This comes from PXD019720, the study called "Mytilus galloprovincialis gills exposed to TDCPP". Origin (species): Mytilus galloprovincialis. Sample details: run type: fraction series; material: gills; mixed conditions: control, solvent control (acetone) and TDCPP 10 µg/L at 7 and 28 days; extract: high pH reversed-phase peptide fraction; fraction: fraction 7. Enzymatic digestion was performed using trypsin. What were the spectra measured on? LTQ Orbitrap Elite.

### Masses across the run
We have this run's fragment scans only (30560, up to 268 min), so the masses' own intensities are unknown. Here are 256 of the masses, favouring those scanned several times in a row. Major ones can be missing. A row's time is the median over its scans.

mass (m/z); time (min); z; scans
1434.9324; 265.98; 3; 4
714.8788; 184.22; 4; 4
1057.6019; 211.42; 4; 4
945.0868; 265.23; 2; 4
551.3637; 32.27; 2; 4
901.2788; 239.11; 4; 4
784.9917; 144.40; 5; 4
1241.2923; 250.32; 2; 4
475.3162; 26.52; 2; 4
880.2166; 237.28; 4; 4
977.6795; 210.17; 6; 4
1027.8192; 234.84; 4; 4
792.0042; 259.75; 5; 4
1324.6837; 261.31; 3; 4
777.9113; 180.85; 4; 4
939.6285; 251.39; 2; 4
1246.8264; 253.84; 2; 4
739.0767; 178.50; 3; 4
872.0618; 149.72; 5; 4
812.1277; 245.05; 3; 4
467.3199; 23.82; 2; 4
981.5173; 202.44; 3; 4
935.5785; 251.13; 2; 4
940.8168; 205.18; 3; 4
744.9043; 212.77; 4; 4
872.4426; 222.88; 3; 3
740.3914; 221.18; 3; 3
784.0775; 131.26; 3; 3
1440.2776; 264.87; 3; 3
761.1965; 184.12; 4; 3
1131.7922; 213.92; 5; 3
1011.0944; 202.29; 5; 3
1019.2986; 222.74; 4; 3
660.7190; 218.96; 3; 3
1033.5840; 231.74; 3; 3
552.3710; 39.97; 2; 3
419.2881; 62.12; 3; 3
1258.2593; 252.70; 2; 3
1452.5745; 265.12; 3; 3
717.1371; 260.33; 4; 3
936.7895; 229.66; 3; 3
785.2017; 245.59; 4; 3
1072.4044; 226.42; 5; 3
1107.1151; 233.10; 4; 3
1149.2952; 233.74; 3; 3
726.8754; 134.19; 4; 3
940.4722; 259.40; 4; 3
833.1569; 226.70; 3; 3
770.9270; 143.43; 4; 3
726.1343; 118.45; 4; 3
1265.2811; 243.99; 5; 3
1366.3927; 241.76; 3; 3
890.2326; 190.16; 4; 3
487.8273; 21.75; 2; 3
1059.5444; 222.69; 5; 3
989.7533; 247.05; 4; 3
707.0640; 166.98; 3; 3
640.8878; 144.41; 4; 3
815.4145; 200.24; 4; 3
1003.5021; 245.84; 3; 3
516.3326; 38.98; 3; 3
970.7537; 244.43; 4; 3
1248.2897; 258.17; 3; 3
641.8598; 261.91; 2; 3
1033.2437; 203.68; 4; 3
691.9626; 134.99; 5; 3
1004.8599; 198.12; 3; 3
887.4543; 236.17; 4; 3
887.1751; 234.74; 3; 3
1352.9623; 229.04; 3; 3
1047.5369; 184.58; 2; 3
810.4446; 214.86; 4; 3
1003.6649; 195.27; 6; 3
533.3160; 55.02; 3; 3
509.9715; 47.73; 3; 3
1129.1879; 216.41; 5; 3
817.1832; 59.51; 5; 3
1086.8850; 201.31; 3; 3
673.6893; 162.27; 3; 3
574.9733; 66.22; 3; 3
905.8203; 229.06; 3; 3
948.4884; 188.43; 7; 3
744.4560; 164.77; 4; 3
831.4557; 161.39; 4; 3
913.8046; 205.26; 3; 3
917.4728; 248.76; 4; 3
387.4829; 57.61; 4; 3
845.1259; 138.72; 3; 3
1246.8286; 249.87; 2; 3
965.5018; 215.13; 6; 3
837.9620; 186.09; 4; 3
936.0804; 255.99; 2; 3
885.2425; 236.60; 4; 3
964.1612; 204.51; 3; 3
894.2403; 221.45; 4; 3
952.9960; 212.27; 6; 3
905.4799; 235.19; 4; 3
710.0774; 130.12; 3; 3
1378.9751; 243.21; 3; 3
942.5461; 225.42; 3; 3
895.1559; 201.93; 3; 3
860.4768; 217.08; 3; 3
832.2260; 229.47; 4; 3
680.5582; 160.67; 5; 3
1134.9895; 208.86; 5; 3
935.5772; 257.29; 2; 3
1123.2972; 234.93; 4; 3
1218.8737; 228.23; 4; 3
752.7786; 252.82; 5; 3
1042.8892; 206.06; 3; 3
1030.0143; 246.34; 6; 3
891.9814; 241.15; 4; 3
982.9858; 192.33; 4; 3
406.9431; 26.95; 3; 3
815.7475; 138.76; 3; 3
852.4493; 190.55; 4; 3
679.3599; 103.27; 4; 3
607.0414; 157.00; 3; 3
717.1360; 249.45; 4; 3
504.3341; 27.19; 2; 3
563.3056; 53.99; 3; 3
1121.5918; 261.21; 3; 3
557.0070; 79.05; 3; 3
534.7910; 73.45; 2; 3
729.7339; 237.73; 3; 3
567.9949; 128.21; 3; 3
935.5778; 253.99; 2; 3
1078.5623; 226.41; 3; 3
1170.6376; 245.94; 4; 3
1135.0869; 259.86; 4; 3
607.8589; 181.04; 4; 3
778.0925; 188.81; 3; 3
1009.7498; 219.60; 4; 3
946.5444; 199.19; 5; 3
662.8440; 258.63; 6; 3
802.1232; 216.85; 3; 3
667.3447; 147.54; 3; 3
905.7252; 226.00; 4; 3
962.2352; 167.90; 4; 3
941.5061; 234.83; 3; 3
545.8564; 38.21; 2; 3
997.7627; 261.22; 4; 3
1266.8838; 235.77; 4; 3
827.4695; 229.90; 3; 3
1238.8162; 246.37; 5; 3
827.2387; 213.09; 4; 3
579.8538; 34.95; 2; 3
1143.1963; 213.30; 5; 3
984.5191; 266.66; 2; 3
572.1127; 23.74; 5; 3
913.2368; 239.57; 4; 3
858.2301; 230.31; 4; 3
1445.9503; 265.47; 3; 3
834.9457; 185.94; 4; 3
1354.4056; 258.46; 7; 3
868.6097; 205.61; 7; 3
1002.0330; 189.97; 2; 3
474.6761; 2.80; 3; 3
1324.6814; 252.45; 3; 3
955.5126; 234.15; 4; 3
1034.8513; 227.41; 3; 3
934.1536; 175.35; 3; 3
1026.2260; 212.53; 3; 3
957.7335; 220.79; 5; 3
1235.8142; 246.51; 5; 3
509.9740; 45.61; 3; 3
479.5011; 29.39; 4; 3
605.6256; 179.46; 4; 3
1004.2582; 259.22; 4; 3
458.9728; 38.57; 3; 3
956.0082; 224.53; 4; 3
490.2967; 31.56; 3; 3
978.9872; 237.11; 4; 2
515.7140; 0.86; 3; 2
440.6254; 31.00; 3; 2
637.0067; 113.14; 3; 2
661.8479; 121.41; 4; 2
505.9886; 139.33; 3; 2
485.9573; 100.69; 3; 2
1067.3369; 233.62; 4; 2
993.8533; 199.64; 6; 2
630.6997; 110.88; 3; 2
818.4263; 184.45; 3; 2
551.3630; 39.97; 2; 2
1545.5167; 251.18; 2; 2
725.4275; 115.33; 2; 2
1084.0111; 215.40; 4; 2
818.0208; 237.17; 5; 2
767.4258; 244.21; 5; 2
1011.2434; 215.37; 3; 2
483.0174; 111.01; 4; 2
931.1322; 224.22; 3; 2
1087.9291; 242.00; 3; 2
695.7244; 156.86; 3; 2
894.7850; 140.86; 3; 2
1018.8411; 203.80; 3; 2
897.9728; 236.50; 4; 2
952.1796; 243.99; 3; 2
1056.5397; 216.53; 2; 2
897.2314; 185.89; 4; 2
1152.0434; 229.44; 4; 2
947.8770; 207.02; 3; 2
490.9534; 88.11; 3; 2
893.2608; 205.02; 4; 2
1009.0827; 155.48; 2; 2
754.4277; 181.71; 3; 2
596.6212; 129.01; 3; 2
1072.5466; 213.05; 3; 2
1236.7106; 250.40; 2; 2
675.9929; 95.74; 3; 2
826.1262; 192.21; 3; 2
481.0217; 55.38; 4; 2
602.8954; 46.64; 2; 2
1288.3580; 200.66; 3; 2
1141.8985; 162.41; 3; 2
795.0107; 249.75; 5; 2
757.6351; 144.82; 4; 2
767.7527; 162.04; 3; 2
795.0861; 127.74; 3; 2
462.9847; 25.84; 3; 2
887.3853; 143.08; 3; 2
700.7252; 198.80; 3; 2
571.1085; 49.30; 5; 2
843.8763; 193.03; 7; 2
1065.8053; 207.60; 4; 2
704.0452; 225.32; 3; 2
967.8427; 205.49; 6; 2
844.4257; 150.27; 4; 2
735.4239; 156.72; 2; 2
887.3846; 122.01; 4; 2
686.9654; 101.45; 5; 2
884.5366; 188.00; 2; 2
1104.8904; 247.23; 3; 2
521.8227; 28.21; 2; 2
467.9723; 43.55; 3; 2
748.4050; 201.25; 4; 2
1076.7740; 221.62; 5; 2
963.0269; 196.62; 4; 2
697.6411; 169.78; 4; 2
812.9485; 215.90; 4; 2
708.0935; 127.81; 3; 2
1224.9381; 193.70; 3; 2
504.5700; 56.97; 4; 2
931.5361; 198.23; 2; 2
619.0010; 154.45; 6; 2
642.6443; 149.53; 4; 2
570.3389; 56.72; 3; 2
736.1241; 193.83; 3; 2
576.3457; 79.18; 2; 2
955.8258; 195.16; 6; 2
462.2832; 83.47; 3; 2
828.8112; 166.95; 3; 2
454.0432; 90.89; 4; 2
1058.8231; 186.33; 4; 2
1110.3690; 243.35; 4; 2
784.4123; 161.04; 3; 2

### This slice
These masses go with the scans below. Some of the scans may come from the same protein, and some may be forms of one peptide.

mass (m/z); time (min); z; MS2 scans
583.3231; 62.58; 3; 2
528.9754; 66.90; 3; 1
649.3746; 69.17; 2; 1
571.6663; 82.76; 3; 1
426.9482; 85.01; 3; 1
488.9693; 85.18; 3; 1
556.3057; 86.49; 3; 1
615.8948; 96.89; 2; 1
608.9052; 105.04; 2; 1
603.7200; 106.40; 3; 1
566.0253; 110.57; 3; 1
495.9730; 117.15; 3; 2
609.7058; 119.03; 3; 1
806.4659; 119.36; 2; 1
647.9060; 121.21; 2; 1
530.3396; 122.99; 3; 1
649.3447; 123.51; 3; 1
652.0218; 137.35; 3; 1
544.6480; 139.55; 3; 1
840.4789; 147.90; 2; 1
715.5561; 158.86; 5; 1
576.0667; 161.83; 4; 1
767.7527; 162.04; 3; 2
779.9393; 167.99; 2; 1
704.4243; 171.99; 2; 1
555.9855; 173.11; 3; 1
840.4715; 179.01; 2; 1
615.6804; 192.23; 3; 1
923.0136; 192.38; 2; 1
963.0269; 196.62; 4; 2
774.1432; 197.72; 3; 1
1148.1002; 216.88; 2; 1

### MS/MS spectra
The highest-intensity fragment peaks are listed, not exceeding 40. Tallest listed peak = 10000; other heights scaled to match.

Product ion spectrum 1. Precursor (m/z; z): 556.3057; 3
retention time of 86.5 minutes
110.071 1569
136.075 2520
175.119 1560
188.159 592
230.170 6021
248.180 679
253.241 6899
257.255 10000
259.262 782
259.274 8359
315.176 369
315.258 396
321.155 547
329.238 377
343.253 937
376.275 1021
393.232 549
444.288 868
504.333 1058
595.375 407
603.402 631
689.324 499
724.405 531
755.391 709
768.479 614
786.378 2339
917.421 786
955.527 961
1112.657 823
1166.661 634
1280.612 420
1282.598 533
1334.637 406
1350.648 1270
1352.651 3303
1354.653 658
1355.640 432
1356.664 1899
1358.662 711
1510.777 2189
Proposed sequence: (tmt)-YK(tmt)MPSTYYR
Estimated confidence: 90%
Close rivals: none in contention
Marked peaks:
Imm-Y: 136.075
y1: 175.119
intact tag: 230.170
y2-NH3: 321.155
b1: 393.232
y5: 689.324
y6: 786.378
y7: 917.421
b6: 1166.661

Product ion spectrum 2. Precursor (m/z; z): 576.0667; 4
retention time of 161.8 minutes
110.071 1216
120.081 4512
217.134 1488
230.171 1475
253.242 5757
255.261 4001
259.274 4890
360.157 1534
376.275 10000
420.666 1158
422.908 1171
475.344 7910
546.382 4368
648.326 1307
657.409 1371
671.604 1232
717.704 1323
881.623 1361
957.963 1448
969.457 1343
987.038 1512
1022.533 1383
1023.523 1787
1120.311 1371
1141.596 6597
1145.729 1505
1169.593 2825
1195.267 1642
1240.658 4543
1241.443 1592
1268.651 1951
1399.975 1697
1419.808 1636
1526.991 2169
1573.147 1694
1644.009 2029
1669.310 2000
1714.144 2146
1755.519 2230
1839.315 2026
Proposed sequence: (tmt)-YRPDFNFVPFDQAVK(tmt)
Estimated confidence: 90%
Close rivals: none in contention
Marked peaks:
Imm-F: 120.081
intact tag: 230.171
internal-PDF: 360.157
y1: 376.275
y2: 475.344
y3: 546.382
y4-NH3: 657.409
b6: 1022.533
a7: 1141.596
b7: 1169.593
a8: 1240.658
b8: 1268.651

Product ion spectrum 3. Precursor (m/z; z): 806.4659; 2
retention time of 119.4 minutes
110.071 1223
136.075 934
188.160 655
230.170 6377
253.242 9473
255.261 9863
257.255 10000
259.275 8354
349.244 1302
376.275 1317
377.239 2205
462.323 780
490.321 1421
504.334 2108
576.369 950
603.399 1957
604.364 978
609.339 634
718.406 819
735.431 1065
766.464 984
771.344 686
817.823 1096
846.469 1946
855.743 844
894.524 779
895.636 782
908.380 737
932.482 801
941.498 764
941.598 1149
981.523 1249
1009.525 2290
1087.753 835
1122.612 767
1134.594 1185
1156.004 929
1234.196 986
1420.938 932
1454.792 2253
Proposed sequence: (tmt)-FLNNQYVQK(tmt)
Estimated confidence: 99%
Close rivals: none in contention
Marked peaks:
Imm-Y: 136.075
intact tag: 230.170
a1: 349.244
y1: 376.275
b1: 377.239
a2: 462.323
b2: 490.321
y2: 504.334
a3: 576.369
y3: 603.399
b3: 604.364
b4: 718.406
y4: 766.464
b5: 846.469
y5: 894.524
b6: 1009.525
y7: 1122.612

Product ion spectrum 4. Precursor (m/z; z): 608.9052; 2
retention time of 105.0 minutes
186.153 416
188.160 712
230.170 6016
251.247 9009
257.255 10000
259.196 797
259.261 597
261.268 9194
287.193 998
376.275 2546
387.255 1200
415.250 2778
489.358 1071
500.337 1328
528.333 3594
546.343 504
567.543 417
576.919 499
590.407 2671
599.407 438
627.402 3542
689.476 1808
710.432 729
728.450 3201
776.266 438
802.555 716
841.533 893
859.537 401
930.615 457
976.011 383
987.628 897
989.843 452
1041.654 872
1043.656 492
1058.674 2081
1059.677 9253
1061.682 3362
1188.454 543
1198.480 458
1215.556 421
Proposed sequence: (tmt)-GQLVTLK(tmt)
Estimated confidence: 95%
Close rivals: none in contention
Marked peaks:
intact tag: 230.170
a1: 259.196
b1: 287.193
y1: 376.275
a2: 387.255
b2: 415.250
y2: 489.358
a3: 500.337
b3: 528.333
y3: 590.407
a4: 599.407
b4: 627.402
y4: 689.476
b5-H2O: 710.432
b5: 728.450
y5: 802.555
b6: 841.533
y6: 930.615

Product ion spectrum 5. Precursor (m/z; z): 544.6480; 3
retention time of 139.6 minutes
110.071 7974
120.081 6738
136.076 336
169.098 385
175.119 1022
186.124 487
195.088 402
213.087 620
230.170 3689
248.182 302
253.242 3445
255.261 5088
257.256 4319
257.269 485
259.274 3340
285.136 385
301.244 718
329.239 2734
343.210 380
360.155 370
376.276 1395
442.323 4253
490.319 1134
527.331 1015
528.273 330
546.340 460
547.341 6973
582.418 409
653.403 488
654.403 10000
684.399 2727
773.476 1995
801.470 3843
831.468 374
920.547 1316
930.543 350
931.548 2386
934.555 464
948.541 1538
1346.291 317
Proposed sequence: (tmt)-VLPDFFHGNK(tmt)
Estimated confidence: 99%
Close rivals: none in contention
Marked peaks:
Imm-H: 110.071
Imm-F: 120.081
internal-HG: 195.088
internal-PD: 213.087
intact tag: 230.170
internal-FH: 285.136
a1: 301.244
b1: 329.239
internal-PDF: 360.155
y1: 376.276
b2: 442.323
y2: 490.319
y3: 547.341
b4: 654.403
y4: 684.399
a5: 773.476
b5: 801.470
y5: 831.468
a6: 920.547
b6: 948.541

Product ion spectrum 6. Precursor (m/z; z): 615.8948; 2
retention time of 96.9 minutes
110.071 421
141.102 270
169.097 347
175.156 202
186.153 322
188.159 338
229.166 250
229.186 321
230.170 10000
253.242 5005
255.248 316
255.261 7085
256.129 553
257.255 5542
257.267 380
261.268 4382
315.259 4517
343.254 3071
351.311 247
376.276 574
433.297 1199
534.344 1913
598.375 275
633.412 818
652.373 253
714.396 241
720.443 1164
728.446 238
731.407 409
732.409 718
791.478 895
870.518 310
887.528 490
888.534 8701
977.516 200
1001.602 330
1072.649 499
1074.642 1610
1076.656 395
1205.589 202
Proposed sequence: (tmt)-IPASVTGK(tmt)
Estimated confidence: 99%
Close rivals: none in contention
Marked peaks:
intact tag: 230.170
internal-PAS: 256.129
a1: 315.259
b1: 343.254
y1: 376.276
y2: 433.297
y3: 534.344
b4: 598.375
y4: 633.412
y5: 720.443
y6: 791.478
y7-H2O: 870.518
y7: 888.534

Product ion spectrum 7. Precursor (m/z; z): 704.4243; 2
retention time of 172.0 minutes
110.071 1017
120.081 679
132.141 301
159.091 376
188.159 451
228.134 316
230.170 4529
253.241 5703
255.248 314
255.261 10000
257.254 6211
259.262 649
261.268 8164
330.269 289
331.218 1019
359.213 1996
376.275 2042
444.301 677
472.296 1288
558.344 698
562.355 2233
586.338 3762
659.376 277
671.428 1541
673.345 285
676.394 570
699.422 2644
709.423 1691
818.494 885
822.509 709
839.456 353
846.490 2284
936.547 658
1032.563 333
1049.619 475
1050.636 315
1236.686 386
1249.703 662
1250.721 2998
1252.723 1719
Proposed sequence: (tmt)-ELNLFWK(tmt)
Estimated confidence: 99%
Close rivals: none in contention
Marked peaks:
Imm-F: 120.081
Imm-W: 159.091
intact tag: 230.170
a1: 331.218
b1: 359.213
y1: 376.275
a2: 444.301
b2: 472.296
a3: 558.344
y2: 562.355
b3: 586.338
a4: 671.428
b4: 699.422
y3: 709.423
a5: 818.494
y4: 822.509
b5: 846.490
y5: 936.547
b6: 1032.563

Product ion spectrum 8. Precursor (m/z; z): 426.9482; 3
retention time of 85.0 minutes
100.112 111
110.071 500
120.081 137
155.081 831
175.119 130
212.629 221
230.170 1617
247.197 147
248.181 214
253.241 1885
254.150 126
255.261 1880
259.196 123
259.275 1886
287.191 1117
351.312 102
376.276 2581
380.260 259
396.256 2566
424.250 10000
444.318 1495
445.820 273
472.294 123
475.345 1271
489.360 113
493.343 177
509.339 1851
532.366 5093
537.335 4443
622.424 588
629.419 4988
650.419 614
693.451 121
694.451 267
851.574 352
Proposed sequence: (tmt)-GHLIPGVK(tmt)
Estimated confidence: 99%
Close rivals: none in contention
Marked peaks:
Imm-H: 110.071
internal-PG: 155.081
b2^2: 212.629
intact tag: 230.170
internal-PGV: 254.150
a1: 259.196
b1: 287.191
y1: 376.276
a2: 396.256
b2: 424.250
y2: 475.345
a3: 509.339
y3: 532.366
b3: 537.335
a4: 622.424
y4: 629.419
b4: 650.419

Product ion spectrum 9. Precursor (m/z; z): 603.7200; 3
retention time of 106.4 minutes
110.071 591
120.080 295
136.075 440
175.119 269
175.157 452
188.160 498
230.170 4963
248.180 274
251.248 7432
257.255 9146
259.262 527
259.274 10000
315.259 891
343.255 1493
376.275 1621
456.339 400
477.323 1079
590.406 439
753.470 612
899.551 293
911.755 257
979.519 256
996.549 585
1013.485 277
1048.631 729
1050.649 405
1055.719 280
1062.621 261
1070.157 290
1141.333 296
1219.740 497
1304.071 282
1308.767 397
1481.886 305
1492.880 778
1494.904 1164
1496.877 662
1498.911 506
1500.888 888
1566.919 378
Proposed sequence: (tmt)-IIK(tmt)NEYITK(tmt)
Estimated confidence: 99%
Close rivals: none in contention
Marked peaks:
Imm-Y: 136.075
intact tag: 230.170
a1: 315.259
b1: 343.255
y1: 376.275
b2: 456.339
y2: 477.323
y3: 590.406
y4: 753.470
y6-NH3: 979.519
y6: 996.549
b6: 1219.740

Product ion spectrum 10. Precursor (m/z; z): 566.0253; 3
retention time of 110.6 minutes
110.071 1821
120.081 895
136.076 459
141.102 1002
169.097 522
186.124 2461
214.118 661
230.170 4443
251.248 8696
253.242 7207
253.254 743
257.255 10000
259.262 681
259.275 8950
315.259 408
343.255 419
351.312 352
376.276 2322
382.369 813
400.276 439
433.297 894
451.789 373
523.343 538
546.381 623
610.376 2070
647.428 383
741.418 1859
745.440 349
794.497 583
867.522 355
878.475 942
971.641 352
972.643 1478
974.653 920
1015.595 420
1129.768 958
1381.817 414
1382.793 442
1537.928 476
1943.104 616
Proposed sequence: (tmt)-K(tmt)VTDFTIGK(tmt)
Estimated confidence: 90%
Close rivals: none in contention
Marked peaks:
Imm-F: 120.081
intact tag: 230.170
y1: 376.276
y2: 433.297
b4^2: 451.789
y3: 546.381
y4: 647.428
y5: 794.497

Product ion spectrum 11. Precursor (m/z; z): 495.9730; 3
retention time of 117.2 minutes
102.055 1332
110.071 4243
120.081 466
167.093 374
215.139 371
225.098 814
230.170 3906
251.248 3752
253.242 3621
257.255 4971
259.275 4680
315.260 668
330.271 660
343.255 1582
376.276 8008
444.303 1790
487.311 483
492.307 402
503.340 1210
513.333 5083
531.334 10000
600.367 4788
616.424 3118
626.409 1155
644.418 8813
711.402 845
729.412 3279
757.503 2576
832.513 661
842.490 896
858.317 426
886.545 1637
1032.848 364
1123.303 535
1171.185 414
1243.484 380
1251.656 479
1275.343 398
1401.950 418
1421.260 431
Proposed sequence: (tmt)-LTSLLESHK(tmt)
Estimated confidence: 99%
Close rivals: none in contention
Marked peaks:
Imm-E: 102.055
Imm-H: 110.071
internal-SH: 225.098
intact tag: 230.170
a1: 315.260
b1: 343.255
y1: 376.276
b2: 444.303
a3: 503.340
y2: 513.333
b3: 531.334
y3: 600.367
a4: 616.424
b4-H2O: 626.409
b4: 644.418
y4-H2O: 711.402
y4: 729.412
b5: 757.503
y5: 842.490
b6: 886.545

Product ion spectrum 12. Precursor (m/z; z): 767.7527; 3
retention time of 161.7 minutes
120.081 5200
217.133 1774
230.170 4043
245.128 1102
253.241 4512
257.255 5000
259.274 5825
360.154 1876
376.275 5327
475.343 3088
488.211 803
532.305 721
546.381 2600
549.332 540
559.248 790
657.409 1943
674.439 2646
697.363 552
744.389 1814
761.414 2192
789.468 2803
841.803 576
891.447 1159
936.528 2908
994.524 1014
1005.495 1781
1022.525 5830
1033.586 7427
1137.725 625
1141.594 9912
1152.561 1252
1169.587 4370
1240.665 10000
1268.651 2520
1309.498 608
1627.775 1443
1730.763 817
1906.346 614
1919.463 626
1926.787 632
The same neutral mass as scan 2, at another charge and at about the same time. The peaks in common include scan 2's b6, b7, b8, y1, y2 and y3.
Proposed sequence: (tmt)-YRPDFNFVPFDQAVK(tmt)
Estimated confidence: 99%
Close rivals: none in contention
Marked peaks:
Imm-F: 120.081
internal-PF-CO: 217.133
intact tag: 230.170
internal-PF: 245.128
internal-PDF: 360.154
y1: 376.275
y2: 475.343
internal-PFDQ: 488.211
b2-NH3: 532.305
y3: 546.381
b2: 549.332
internal-PFDQA: 559.248
y4-NH3: 657.409
y4: 674.439
b4-NH3: 744.389
b4: 761.414
y5: 789.468
b5-NH3: 891.447
y6: 936.528
a6: 994.524
b6-NH3: 1005.495
b6: 1022.525
y7: 1033.586
a7: 1141.594
b7-NH3: 1152.561
b7: 1169.587
a8: 1240.665
b8: 1268.651

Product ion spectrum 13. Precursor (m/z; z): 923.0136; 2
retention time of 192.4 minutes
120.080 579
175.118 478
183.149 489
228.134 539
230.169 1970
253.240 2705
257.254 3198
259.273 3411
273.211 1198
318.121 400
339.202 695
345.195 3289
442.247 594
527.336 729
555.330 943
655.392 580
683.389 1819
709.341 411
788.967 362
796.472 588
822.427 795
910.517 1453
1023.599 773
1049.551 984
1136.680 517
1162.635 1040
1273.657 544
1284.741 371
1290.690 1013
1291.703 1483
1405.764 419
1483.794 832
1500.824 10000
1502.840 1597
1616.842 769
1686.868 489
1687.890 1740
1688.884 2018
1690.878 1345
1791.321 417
Proposed sequence: (tmt)-DPIQLNLLFVQC(cam)R
Estimated confidence: 99%
Close rivals: none in contention
Marked peaks:
Imm-F: 120.080
y1: 175.118
internal-LN: 228.134
intact tag: 230.169
y2-NH3: 318.121
internal-PIQ: 339.202
b1: 345.195
b2: 442.247
a3: 527.336
b3: 555.330
a4: 655.392
b4: 683.389
y5: 709.341
b5: 796.472
y6: 822.427
b6: 910.517
b7: 1023.599
y8: 1049.551
b8: 1136.680
y9: 1162.635
y10-NH3: 1273.657
y10: 1290.690
y10 13C: 1291.703
y12-NH3: 1483.794
y12: 1500.824

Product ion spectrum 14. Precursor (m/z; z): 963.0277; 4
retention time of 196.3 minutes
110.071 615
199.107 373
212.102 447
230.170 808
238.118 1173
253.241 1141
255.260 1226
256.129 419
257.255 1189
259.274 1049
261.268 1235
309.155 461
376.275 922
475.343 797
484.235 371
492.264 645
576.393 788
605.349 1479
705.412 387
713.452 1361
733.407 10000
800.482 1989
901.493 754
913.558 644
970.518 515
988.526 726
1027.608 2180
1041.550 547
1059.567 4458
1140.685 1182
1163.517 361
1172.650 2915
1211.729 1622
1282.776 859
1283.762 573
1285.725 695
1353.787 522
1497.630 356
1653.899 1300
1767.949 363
Proposed sequence: (tmt)-DFIQPASALIAASNAANPTIGDQAAALNLSHTVK(tmt)
Estimated confidence: 99%
Close rivals: none in contention
Marked peaks:
Imm-H: 110.071
internal-PT: 199.107
internal-NP: 212.102
intact tag: 230.170
internal-PAS-H2O: 238.118
internal-PAS: 256.129
y1: 376.275
y2: 475.343
b2: 492.264
y3: 576.393
b3: 605.349
a4: 705.412
y4: 713.452
b4: 733.407
y5: 800.482
b6: 901.493
y6: 913.558
b7-H2O: 970.518
b7: 988.526
y7: 1027.608
b8-H2O: 1041.550
b8: 1059.567
y8: 1140.685
b9: 1172.650
y9: 1211.729
y10: 1282.776
b10: 1285.725
y11: 1353.787
y14: 1653.899

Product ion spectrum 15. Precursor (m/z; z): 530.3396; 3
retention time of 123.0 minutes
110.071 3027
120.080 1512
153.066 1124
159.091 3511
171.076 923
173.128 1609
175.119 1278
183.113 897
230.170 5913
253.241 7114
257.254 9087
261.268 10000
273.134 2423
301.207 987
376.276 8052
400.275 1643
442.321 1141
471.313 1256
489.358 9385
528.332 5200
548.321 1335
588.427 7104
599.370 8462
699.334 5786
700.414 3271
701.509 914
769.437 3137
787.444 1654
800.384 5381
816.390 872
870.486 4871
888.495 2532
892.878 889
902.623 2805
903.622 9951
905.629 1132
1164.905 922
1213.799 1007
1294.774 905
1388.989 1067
Proposed sequence: (tmt)-AVAGATSTLVLK(tmt)
Estimated confidence: 99%
Close rivals: none in contention
Marked peaks:
intact tag: 230.170
b1: 301.207
y1: 376.276
b2: 400.275
b3: 471.313
y2: 489.358
b4: 528.332
y3: 588.427
b5: 599.370
b6: 700.414
y4: 701.509
b7-H2O: 769.437
b7: 787.444
b8-H2O: 870.486
b8: 888.495

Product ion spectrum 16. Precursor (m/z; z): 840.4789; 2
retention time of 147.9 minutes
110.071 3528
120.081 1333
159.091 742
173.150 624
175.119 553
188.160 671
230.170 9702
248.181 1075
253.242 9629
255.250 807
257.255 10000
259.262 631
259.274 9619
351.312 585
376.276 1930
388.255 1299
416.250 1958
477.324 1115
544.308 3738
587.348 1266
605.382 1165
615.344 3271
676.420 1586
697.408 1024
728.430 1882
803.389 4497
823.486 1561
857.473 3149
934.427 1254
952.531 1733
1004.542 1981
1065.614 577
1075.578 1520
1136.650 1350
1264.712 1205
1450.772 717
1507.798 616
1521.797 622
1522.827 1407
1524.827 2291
Proposed sequence: (tmt)-WQAIEFAQTK(tmt)
Estimated confidence: 99%
Close rivals: none in contention
Marked peaks:
Imm-F: 120.081
Imm-W: 159.091
intact tag: 230.170
y1: 376.276
a1: 388.255
b1: 416.250
y2: 477.324
b2: 544.308
a3: 587.348
y3: 605.382
b3: 615.344
y4: 676.420
b4: 728.430
y5: 823.486
b5: 857.473
y6: 952.531
b6: 1004.542
y7: 1065.614
b7: 1075.578
y8: 1136.650
y9: 1264.712

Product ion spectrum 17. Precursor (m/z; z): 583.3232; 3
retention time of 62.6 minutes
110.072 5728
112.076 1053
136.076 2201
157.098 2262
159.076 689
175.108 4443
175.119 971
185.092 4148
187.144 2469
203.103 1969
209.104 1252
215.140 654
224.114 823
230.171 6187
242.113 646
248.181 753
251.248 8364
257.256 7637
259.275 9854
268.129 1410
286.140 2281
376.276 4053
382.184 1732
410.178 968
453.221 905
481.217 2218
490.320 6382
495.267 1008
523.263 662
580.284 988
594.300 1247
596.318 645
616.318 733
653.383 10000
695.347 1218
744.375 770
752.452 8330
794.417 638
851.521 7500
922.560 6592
Proposed sequence: TTTLGTNHAVVYNK(tmt)
Estimated confidence: 99%
Close rivals: none in contention
Marked peaks:
Imm-H: 110.072
Imm-Y: 136.076
internal-GT: 159.076
a2: 175.108
b2-H2O: 185.092
internal-TL-CO: 187.144
b2: 203.103
internal-HA: 209.104
internal-TL: 215.140
intact tag: 230.171
b3-H2O: 286.140
y1: 376.276
internal-GTNH: 410.178
y2: 490.320
y3: 653.383
y4: 752.452
y5: 851.521
y6: 922.560

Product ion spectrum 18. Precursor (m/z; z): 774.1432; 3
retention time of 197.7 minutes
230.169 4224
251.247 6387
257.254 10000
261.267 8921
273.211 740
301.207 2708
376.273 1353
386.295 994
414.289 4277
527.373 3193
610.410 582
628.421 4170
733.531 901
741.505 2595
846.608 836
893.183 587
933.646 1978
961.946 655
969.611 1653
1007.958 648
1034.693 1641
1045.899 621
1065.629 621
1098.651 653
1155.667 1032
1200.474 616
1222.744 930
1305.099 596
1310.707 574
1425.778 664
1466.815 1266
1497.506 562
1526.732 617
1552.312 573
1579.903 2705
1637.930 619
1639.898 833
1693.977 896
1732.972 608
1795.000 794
Proposed sequence: (tmt)-ALITIIDEGMTSIK(tmt)K(tmt)
Estimated confidence: 99%
Close rivals: none in contention
Marked peaks:
intact tag: 230.169
a1: 273.211
b1: 301.207
y1: 376.273
a2: 386.295
b2: 414.289
b3: 527.373
b4-H2O: 610.410
b4: 628.421
y2: 733.531
b5: 741.505
y3: 846.608
y4: 933.646
b7: 969.611
y5: 1034.693
b8: 1098.651
b9: 1155.667
y7: 1222.744
y9: 1466.815
y10: 1579.903

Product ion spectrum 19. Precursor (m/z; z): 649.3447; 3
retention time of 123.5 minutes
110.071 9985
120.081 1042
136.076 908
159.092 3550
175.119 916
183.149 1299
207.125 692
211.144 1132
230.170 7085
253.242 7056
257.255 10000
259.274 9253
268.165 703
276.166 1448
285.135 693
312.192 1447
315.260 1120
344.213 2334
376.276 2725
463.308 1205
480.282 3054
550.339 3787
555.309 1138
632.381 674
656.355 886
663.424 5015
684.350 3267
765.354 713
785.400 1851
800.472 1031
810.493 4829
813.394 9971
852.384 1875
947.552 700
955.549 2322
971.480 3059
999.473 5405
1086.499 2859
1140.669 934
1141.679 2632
Proposed sequence: (tmt)-NPNEEWHFLSSK(tmt)
Estimated confidence: 99%
Close rivals: none in contention
Marked peaks:
Imm-H: 110.071
Imm-F: 120.081
Imm-W: 159.092
intact tag: 230.170
internal-HF: 285.135
b1: 344.213
y1: 376.276
y2: 463.308
y3: 550.339
b3: 555.309
a4: 656.355
y4: 663.424
b4: 684.350
a5: 785.400
y5: 810.493
b5: 813.394
y6: 947.552
a6: 971.480
b6: 999.473

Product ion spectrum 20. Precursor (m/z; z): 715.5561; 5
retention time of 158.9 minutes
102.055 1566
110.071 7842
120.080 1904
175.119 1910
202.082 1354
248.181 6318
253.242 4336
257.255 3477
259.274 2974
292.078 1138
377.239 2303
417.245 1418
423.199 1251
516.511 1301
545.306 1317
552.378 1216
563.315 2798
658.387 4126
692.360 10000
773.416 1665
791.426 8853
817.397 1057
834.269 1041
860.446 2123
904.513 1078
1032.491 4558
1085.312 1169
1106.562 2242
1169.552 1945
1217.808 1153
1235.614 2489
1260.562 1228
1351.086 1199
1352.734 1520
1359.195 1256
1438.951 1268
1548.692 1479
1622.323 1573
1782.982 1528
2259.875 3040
Proposed sequence: unknown

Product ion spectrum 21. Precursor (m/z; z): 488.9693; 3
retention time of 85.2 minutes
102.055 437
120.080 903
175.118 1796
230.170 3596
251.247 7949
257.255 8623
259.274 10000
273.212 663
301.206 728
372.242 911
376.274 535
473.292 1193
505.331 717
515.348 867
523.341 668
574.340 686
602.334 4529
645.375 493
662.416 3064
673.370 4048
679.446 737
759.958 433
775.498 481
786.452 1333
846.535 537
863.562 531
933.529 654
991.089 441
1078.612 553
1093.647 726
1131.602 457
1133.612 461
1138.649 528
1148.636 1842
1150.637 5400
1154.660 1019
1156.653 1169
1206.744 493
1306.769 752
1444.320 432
Proposed sequence: (tmt)-AATEAIFK(tmt)R
Estimated confidence: 99%
Close rivals: none in contention
Marked peaks:
Imm-E: 102.055
Imm-F: 120.080
y1: 175.118
intact tag: 230.170
a1: 273.212
b1: 301.206
b2: 372.242
b3: 473.292
y2-NH3: 515.348
y8-NH3^2: 574.340
b4: 602.334
a5: 645.375
y3-NH3: 662.416
b5: 673.370
y3: 679.446
y4-NH3: 775.498
b6: 786.452
y5-NH3: 846.535
y5: 863.562
b7: 933.529
y7: 1093.647

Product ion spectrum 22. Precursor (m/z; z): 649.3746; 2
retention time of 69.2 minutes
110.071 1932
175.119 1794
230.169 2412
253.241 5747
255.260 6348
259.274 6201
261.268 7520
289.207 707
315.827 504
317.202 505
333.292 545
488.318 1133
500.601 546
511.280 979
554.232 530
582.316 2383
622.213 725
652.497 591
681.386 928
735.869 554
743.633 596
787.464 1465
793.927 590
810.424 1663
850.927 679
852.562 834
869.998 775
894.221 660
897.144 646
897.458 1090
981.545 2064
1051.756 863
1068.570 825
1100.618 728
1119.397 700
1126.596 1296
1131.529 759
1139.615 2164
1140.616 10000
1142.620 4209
Proposed sequence: (tmt)-SGHAVESLLR
Estimated confidence: 99%
Close rivals: none in contention
Marked peaks:
Imm-H: 110.071
y1: 175.119
intact tag: 230.169
a1: 289.207
b1: 317.202
y4: 488.318
b3: 511.280
b4: 582.316
b5: 681.386
y7: 787.464
b6: 810.424
b7: 897.458
y9: 981.545

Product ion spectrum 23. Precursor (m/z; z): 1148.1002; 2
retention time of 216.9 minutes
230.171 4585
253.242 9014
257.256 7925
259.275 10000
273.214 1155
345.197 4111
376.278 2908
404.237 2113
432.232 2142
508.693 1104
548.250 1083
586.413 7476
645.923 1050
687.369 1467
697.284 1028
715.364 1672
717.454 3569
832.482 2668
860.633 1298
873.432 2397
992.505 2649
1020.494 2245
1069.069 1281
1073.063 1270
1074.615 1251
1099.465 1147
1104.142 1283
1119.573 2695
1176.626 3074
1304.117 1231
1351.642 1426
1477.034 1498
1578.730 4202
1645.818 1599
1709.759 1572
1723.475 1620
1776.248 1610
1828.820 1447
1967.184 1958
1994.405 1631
Proposed sequence: (tmt)-DSPWGTFVGTWDMPLK(tmt)
Estimated confidence: 99%
Close rivals: none in contention
Marked peaks:
intact tag: 230.171
b1: 345.197
y1: 376.278
a2: 404.237
b2: 432.232
y3: 586.413
a4: 687.369
b4: 715.364
y4: 717.454
y5: 832.482
b6: 873.432
a7: 992.505
b7: 1020.494
b8: 1119.573
y8: 1176.626
b12: 1578.730
b13: 1709.759

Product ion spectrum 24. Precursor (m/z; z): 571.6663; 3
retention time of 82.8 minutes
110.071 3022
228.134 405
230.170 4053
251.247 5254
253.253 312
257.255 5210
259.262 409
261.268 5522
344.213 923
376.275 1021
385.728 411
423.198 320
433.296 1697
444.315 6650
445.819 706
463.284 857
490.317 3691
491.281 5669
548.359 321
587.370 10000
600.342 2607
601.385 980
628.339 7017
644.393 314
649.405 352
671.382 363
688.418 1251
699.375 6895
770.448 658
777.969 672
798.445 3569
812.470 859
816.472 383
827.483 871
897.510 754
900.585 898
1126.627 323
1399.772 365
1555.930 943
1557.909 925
Proposed sequence: (tmt)-NFHAVVQTPGGK(tmt)
Estimated confidence: 99%
Close rivals: none in contention
Marked peaks:
Imm-H: 110.071
internal-VQ: 228.134
intact tag: 230.170
b1: 344.213
y1: 376.275
y2: 433.296
a2: 463.284
y3: 490.317
b2: 491.281
y4: 587.370
a3: 600.342
b3: 628.339
a4: 671.382
y5: 688.418
b4: 699.375
a5: 770.448
b5: 798.445
y6: 816.472
b6: 897.510
b8: 1126.627
Further peaks fit a co-eluting peptide: (tmt)-K(tmt)VVDYTTAK(tmt)/3 at m/z 571.36, with y3 548.359, y4 649.405, y5 812.470, b4 900.585

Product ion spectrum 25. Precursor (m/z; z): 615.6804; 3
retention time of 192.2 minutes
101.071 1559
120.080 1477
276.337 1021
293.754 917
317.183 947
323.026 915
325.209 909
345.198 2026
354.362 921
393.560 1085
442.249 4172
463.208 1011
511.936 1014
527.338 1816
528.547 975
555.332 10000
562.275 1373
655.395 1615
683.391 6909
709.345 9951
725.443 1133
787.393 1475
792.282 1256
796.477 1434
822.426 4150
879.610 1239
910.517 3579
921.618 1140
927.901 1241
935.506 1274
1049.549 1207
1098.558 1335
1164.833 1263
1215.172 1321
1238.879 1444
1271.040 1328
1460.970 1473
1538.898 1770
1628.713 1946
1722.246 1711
The same neutral mass as scan 13, in a different charge state and at about the same time. Shared peaks include that scan's b2, b3, b4, b5, b6, y5, y6 and y8.
Proposed sequence: (tmt)-DPIQLNLLFVQC(cam)R
Estimated confidence: 99%
Close rivals: none in contention
Marked peaks:
Imm-Q: 101.071
Imm-F: 120.080
b1: 345.198
b2: 442.249
y3: 463.208
a3: 527.338
b3: 555.332
y4: 562.275
a4: 655.395
b4: 683.391
y5: 709.345
b5: 796.477
y6: 822.426
b6: 910.517
y7: 935.506
y8: 1049.549

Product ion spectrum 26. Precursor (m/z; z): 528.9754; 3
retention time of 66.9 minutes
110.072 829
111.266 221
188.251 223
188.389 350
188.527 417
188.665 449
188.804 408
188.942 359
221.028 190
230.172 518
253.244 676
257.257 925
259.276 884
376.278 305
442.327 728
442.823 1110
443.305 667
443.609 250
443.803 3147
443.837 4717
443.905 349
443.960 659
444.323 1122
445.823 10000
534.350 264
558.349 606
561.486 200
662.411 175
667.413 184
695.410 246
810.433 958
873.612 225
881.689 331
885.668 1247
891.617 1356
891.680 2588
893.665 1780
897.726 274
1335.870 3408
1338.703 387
Proposed sequence: (tmt)-TNIHDIQSAK(tmt)
Estimated confidence: 90%
Close rivals: none in contention
Marked peaks:
Imm-H: 110.072
intact tag: 230.172
y1: 376.278
y3: 534.350
b3: 558.349
y4: 662.411
a4: 667.413
b4: 695.410
b5: 810.433

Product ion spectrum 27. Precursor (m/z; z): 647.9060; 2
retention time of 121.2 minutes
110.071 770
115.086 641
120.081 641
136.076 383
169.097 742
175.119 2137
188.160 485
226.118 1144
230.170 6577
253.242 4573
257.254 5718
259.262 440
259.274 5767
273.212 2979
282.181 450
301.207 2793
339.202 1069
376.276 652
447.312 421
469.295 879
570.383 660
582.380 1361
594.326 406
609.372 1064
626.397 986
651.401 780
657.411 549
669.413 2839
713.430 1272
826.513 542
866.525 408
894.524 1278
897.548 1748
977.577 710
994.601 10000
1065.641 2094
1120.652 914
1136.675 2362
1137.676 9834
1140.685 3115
Proposed sequence: (tmt)-APALSPQLLR
Estimated confidence: 99%
Close rivals: none in contention
Marked peaks:
y1: 175.119
intact tag: 230.170
a1: 273.212
internal-PAL: 282.181
b1: 301.207
internal-PQL: 339.202
b3: 469.295
b4: 582.380
internal-PALSPQ: 594.326
y5-NH3: 609.372
y5: 626.397
b5-H2O: 651.401
b5: 669.413
y6: 713.430
y7: 826.513
a7: 866.525
b7: 894.524
y8: 897.548
y9-NH3: 977.577
y9: 994.601

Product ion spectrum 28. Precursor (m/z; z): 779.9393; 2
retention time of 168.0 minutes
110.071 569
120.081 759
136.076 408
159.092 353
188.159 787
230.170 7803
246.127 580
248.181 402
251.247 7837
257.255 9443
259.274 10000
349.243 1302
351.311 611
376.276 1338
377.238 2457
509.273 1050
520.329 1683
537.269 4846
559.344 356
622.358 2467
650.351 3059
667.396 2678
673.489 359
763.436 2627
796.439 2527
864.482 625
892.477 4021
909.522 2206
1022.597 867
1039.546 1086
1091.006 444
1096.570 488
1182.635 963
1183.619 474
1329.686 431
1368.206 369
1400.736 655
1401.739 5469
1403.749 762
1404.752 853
Proposed sequence: (tmt)-FC(cam)IIEFGSK(tmt)
Estimated confidence: 99%
Close rivals: none in contention
Marked peaks:
Imm-F: 120.081
intact tag: 230.170
a1: 349.243
y1: 376.276
b1: 377.238
a2: 509.273
y3: 520.329
b2: 537.269
a3: 622.358
b3: 650.351
y4: 667.396
b4: 763.436
y5: 796.439
a5: 864.482
b5: 892.477
y6: 909.522
y7: 1022.597
b6: 1039.546
b7: 1096.570
y8: 1182.635

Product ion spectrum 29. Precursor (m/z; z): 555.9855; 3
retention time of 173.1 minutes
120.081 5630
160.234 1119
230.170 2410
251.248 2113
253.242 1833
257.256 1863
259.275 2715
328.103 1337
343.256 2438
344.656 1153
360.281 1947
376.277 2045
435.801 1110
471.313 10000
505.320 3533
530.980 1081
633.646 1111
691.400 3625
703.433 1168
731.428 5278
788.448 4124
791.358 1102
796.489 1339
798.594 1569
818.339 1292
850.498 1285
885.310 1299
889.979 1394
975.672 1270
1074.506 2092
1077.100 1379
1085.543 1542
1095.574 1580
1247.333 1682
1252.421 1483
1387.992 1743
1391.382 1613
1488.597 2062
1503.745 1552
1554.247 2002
Proposed sequence: (tmt)-LQPYFPWEK(tmt)
Estimated confidence: 99%
Close rivals: none in contention
Marked peaks:
Imm-F: 120.081
intact tag: 230.170
b1: 343.256
y1: 376.277
b2: 471.313
y2: 505.320
y3: 691.400
a4: 703.433
b4: 731.428
y4: 788.448

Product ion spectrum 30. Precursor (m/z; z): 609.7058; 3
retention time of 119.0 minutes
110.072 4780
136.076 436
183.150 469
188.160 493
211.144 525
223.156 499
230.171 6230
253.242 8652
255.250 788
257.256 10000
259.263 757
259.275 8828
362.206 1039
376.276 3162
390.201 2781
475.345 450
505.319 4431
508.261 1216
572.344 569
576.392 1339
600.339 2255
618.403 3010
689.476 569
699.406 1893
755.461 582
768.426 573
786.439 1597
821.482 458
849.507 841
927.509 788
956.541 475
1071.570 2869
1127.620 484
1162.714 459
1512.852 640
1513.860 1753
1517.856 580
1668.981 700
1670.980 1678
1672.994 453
Proposed sequence: (tmt)-YDK(tmt)LC(cam)ITVK(tmt)
Estimated confidence: 90%
Close rivals: none in contention
Marked peaks:
Imm-Y: 136.076
intact tag: 230.171
y1: 376.276
y2: 475.345
b2: 508.261
y3: 576.392
y4: 689.476
y5: 849.507

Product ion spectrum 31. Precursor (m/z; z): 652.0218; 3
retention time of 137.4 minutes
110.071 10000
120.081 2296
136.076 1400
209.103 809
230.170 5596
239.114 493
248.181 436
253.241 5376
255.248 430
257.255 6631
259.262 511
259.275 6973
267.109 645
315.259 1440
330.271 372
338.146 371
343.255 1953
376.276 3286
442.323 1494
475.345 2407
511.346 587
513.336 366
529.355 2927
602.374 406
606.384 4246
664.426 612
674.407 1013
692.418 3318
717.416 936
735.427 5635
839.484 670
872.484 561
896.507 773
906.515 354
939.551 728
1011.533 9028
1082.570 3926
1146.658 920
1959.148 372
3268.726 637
Proposed sequence: (tmt)-IVSYFGDAHEMVK(tmt)
Estimated confidence: 99%
Close rivals: none in contention
Marked peaks:
Imm-H: 110.071
Imm-F: 120.081
Imm-Y: 136.076
internal-AH: 209.103
intact tag: 230.170
internal-HE-CO: 239.114
internal-HE: 267.109
a1: 315.259
internal-AHE: 338.146
b1: 343.255
y1: 376.276
b2: 442.323
y2: 475.345
b3-H2O: 511.346
b3: 529.355
y3: 606.384
a4: 664.426
b4-H2O: 674.407
b4: 692.418
y4-H2O: 717.416
y4: 735.427
b5: 839.484
y5: 872.484
b6: 896.507
b7: 1011.533
b8: 1082.570

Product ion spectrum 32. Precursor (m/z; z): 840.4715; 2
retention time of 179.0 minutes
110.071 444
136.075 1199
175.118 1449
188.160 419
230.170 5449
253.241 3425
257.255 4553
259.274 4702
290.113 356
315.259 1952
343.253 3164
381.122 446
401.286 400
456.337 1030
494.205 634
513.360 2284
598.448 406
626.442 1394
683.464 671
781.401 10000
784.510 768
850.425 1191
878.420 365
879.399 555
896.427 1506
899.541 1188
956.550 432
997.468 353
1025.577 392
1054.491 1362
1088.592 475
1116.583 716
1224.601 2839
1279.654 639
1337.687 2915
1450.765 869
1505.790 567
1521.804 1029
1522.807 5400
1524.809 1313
Proposed sequence: (tmt)-LLGIGTN(deam)GC(cam)YLIR
Estimated confidence: 99%
Close rivals: none in contention
Marked peaks:
Imm-Y: 136.075
y1: 175.118
intact tag: 230.170
a1: 315.259
b1: 343.253
internal-GC(cam)Y: 381.122
y3: 401.286
b2: 456.337
internal-GC(cam)YL: 494.205
b3: 513.360
a4: 598.448
b4: 626.442
b5: 683.464
y6: 781.401
b6: 784.510
y7-NH3: 879.399
y7: 896.427
b7: 899.541
b8: 956.550
y8: 997.468
y9: 1054.491
a9: 1088.592
b9: 1116.583
y11: 1224.601
b10: 1279.654
y12: 1337.687

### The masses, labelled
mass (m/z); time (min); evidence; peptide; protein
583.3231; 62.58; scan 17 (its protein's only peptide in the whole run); TTTLGTNHAVVYNK(tmt); C1q domain-containing protein (A0A8B6D3X0) (rests on one peptide)
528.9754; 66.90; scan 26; (tmt)-TNIHDIQSAK(tmt); Coiled-coil domain-containing protein 170 (A0A8B6BSQ3)
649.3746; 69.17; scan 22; (tmt)-SGHAVESLLR; Cilia- and flagella-associated protein 126 (A0A8B6HJY0)
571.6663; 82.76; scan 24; (tmt)-NFHAVVQTPGGK(tmt); Centrosomal protein CEP135 (A0A8B6DNA3)
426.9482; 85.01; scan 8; (tmt)-GHLIPGVK(tmt); Cilia- and flagella-associated protein 126 (A0A8B6HJY0)
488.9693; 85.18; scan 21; (tmt)-AATEAIFK(tmt)R; GDP-L-fucose synthase (A0A8B6CCQ1)
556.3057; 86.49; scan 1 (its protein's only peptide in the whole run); (tmt)-YK(tmt)MPSTYYR; Heterogeneous nuclear ribonucleoprotein K (A0A8B6C9W7) (rests on one peptide)
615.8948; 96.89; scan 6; (tmt)-IPASVTGK(tmt); Mab-21-like nucleotidyltransferase domain-containing protein (A0A8B6GA12)
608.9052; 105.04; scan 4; (tmt)-GQLVTLK(tmt); Coiled-coil domain-containing protein 170 (A0A8B6BSQ3)
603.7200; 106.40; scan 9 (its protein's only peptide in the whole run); (tmt)-IIK(tmt)NEYITK(tmt); tRNA (Cytosine34-C5)-methyltransferase (A0A8B6FA82) (rests on one peptide)
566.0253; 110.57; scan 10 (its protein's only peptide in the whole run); (tmt)-K(tmt)VTDFTIGK(tmt); Disease resistance R13L4/SHOC-2-like LRR domain-containing protein (A0A8B6G6Q8) (rests on one peptide)
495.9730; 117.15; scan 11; (tmt)-LTSLLESHK(tmt); Coiled-coil domain-containing protein 170 (A0A8B6BSQ3)
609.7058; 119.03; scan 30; (tmt)-YDK(tmt)LC(cam)ITVK(tmt); Coiled-coil domain-containing protein 170 (A0A8B6BSQ3)
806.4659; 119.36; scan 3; (tmt)-FLNNQYVQK(tmt); Centrosomal protein CEP135 (A0A8B6DNA3)
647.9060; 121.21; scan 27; (tmt)-APALSPQLLR; Speckle targeted PIP5K1A-regulated poly(A) polymerase (A0A8B6EVB3)
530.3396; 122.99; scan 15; (tmt)-AVAGATSTLVLK(tmt); Talin (A0A8B6F0P5)
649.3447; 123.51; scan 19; (tmt)-NPNEEWHFLSSK(tmt); GDP-L-fucose synthase (A0A8B6CCQ1)
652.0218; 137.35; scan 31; (tmt)-IVSYFGDAHEMVK(tmt); Talin (A0A8B6F0P5)
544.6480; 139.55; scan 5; (tmt)-VLPDFFHGNK(tmt); Mab-21-like nucleotidyltransferase domain-containing protein (A0A8B6GA12)
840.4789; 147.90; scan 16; (tmt)-WQAIEFAQTK(tmt); Speckle targeted PIP5K1A-regulated poly(A) polymerase (A0A8B6EVB3)
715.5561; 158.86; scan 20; unlabelled; -
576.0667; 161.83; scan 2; (tmt)-YRPDFNFVPFDQAVK(tmt); GDP-L-fucose synthase (A0A8B6CCQ1)
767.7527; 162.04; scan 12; (tmt)-YRPDFNFVPFDQAVK(tmt); GDP-L-fucose synthase (A0A8B6CCQ1)
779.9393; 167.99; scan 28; (tmt)-FC(cam)IIEFGSK(tmt); Speckle targeted PIP5K1A-regulated poly(A) polymerase (A0A8B6EVB3)
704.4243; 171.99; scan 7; (tmt)-ELNLFWK(tmt); Mab-21-like nucleotidyltransferase domain-containing protein (A0A8B6GA12)
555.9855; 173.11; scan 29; (tmt)-LQPYFPWEK(tmt); Speckle targeted PIP5K1A-regulated poly(A) polymerase (A0A8B6EVB3)
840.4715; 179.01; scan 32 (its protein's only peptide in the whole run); (tmt)-LLGIGTN(deam)GC(cam)YLIR; B-cell linker protein (A0A8B6CZQ8) (rests on one peptide)
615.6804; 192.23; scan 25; (tmt)-DPIQLNLLFVQC(cam)R; Talin (A0A8B6F0P5)
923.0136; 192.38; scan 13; (tmt)-DPIQLNLLFVQC(cam)R; Talin (A0A8B6F0P5)
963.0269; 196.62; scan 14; (tmt)-DFIQPASALIAASNAANPTIGDQAAALNLSHTVK(tmt); Talin (A0A8B6F0P5)
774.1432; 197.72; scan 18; (tmt)-ALITIIDEGMTSIK(tmt)K(tmt); Talin (A0A8B6F0P5)
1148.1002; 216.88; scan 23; (tmt)-DSPWGTFVGTWDMPLK(tmt); Cilia- and flagella-associated protein 126 (A0A8B6HJY0)

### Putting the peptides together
- Scans 2, 12, 19 and 21: 3 peptides of GDP-L-fucose synthase (MGAL_10B027456, A0A8B6CCQ1). These scans cover residues 30-41, 49-57 and 289-303 of its 318 residues.
- Scans 3 and 24: 2 peptides of Centrosomal protein CEP135 (MGAL_10B079780, A0A8B6DNA3). These scans cover residues 123-131 and 153-164 of its 566 residues.
- Scans 4, 11, 26 and 30: 4 peptides of Coiled-coil domain-containing protein 170 (MGAL_10B083858, A0A8B6BSQ3). These scans cover residues 159-167, 197-205, 313-319 and 415-424 of its 861 residues.
- Scans 5, 6 and 7: 3 peptides of Mab-21-like nucleotidyltransferase domain-containing protein (MGAL_10B028545, A0A8B6GA12). These scans cover residues 227-234, 361-370 and 387-393 of its 424 residues.
- Scans 8, 22 and 23: 3 peptides of Cilia- and flagella-associated protein 126 (MGAL_10B037626, A0A8B6HJY0). These scans cover residues 47-54, 58-73 and 84-93 of its 238 residues.
- Scans 13, 14, 15, 18, 25 and 31: 5 peptides of Talin (MGAL_10B081162, A0A8B6F0P5). These scans cover residues 211-223, 509-523, 688-699, 826-838 and 1005-1038 of its 1510 residues.
- Scans 16, 27, 28 and 29: 4 peptides of Speckle targeted PIP5K1A-regulated poly(A) polymerase (MGAL_10B014408, A0A8B6EVB3). These scans cover residues 96-104, 135-143, 707-716 and 755-764 of its 978 residues.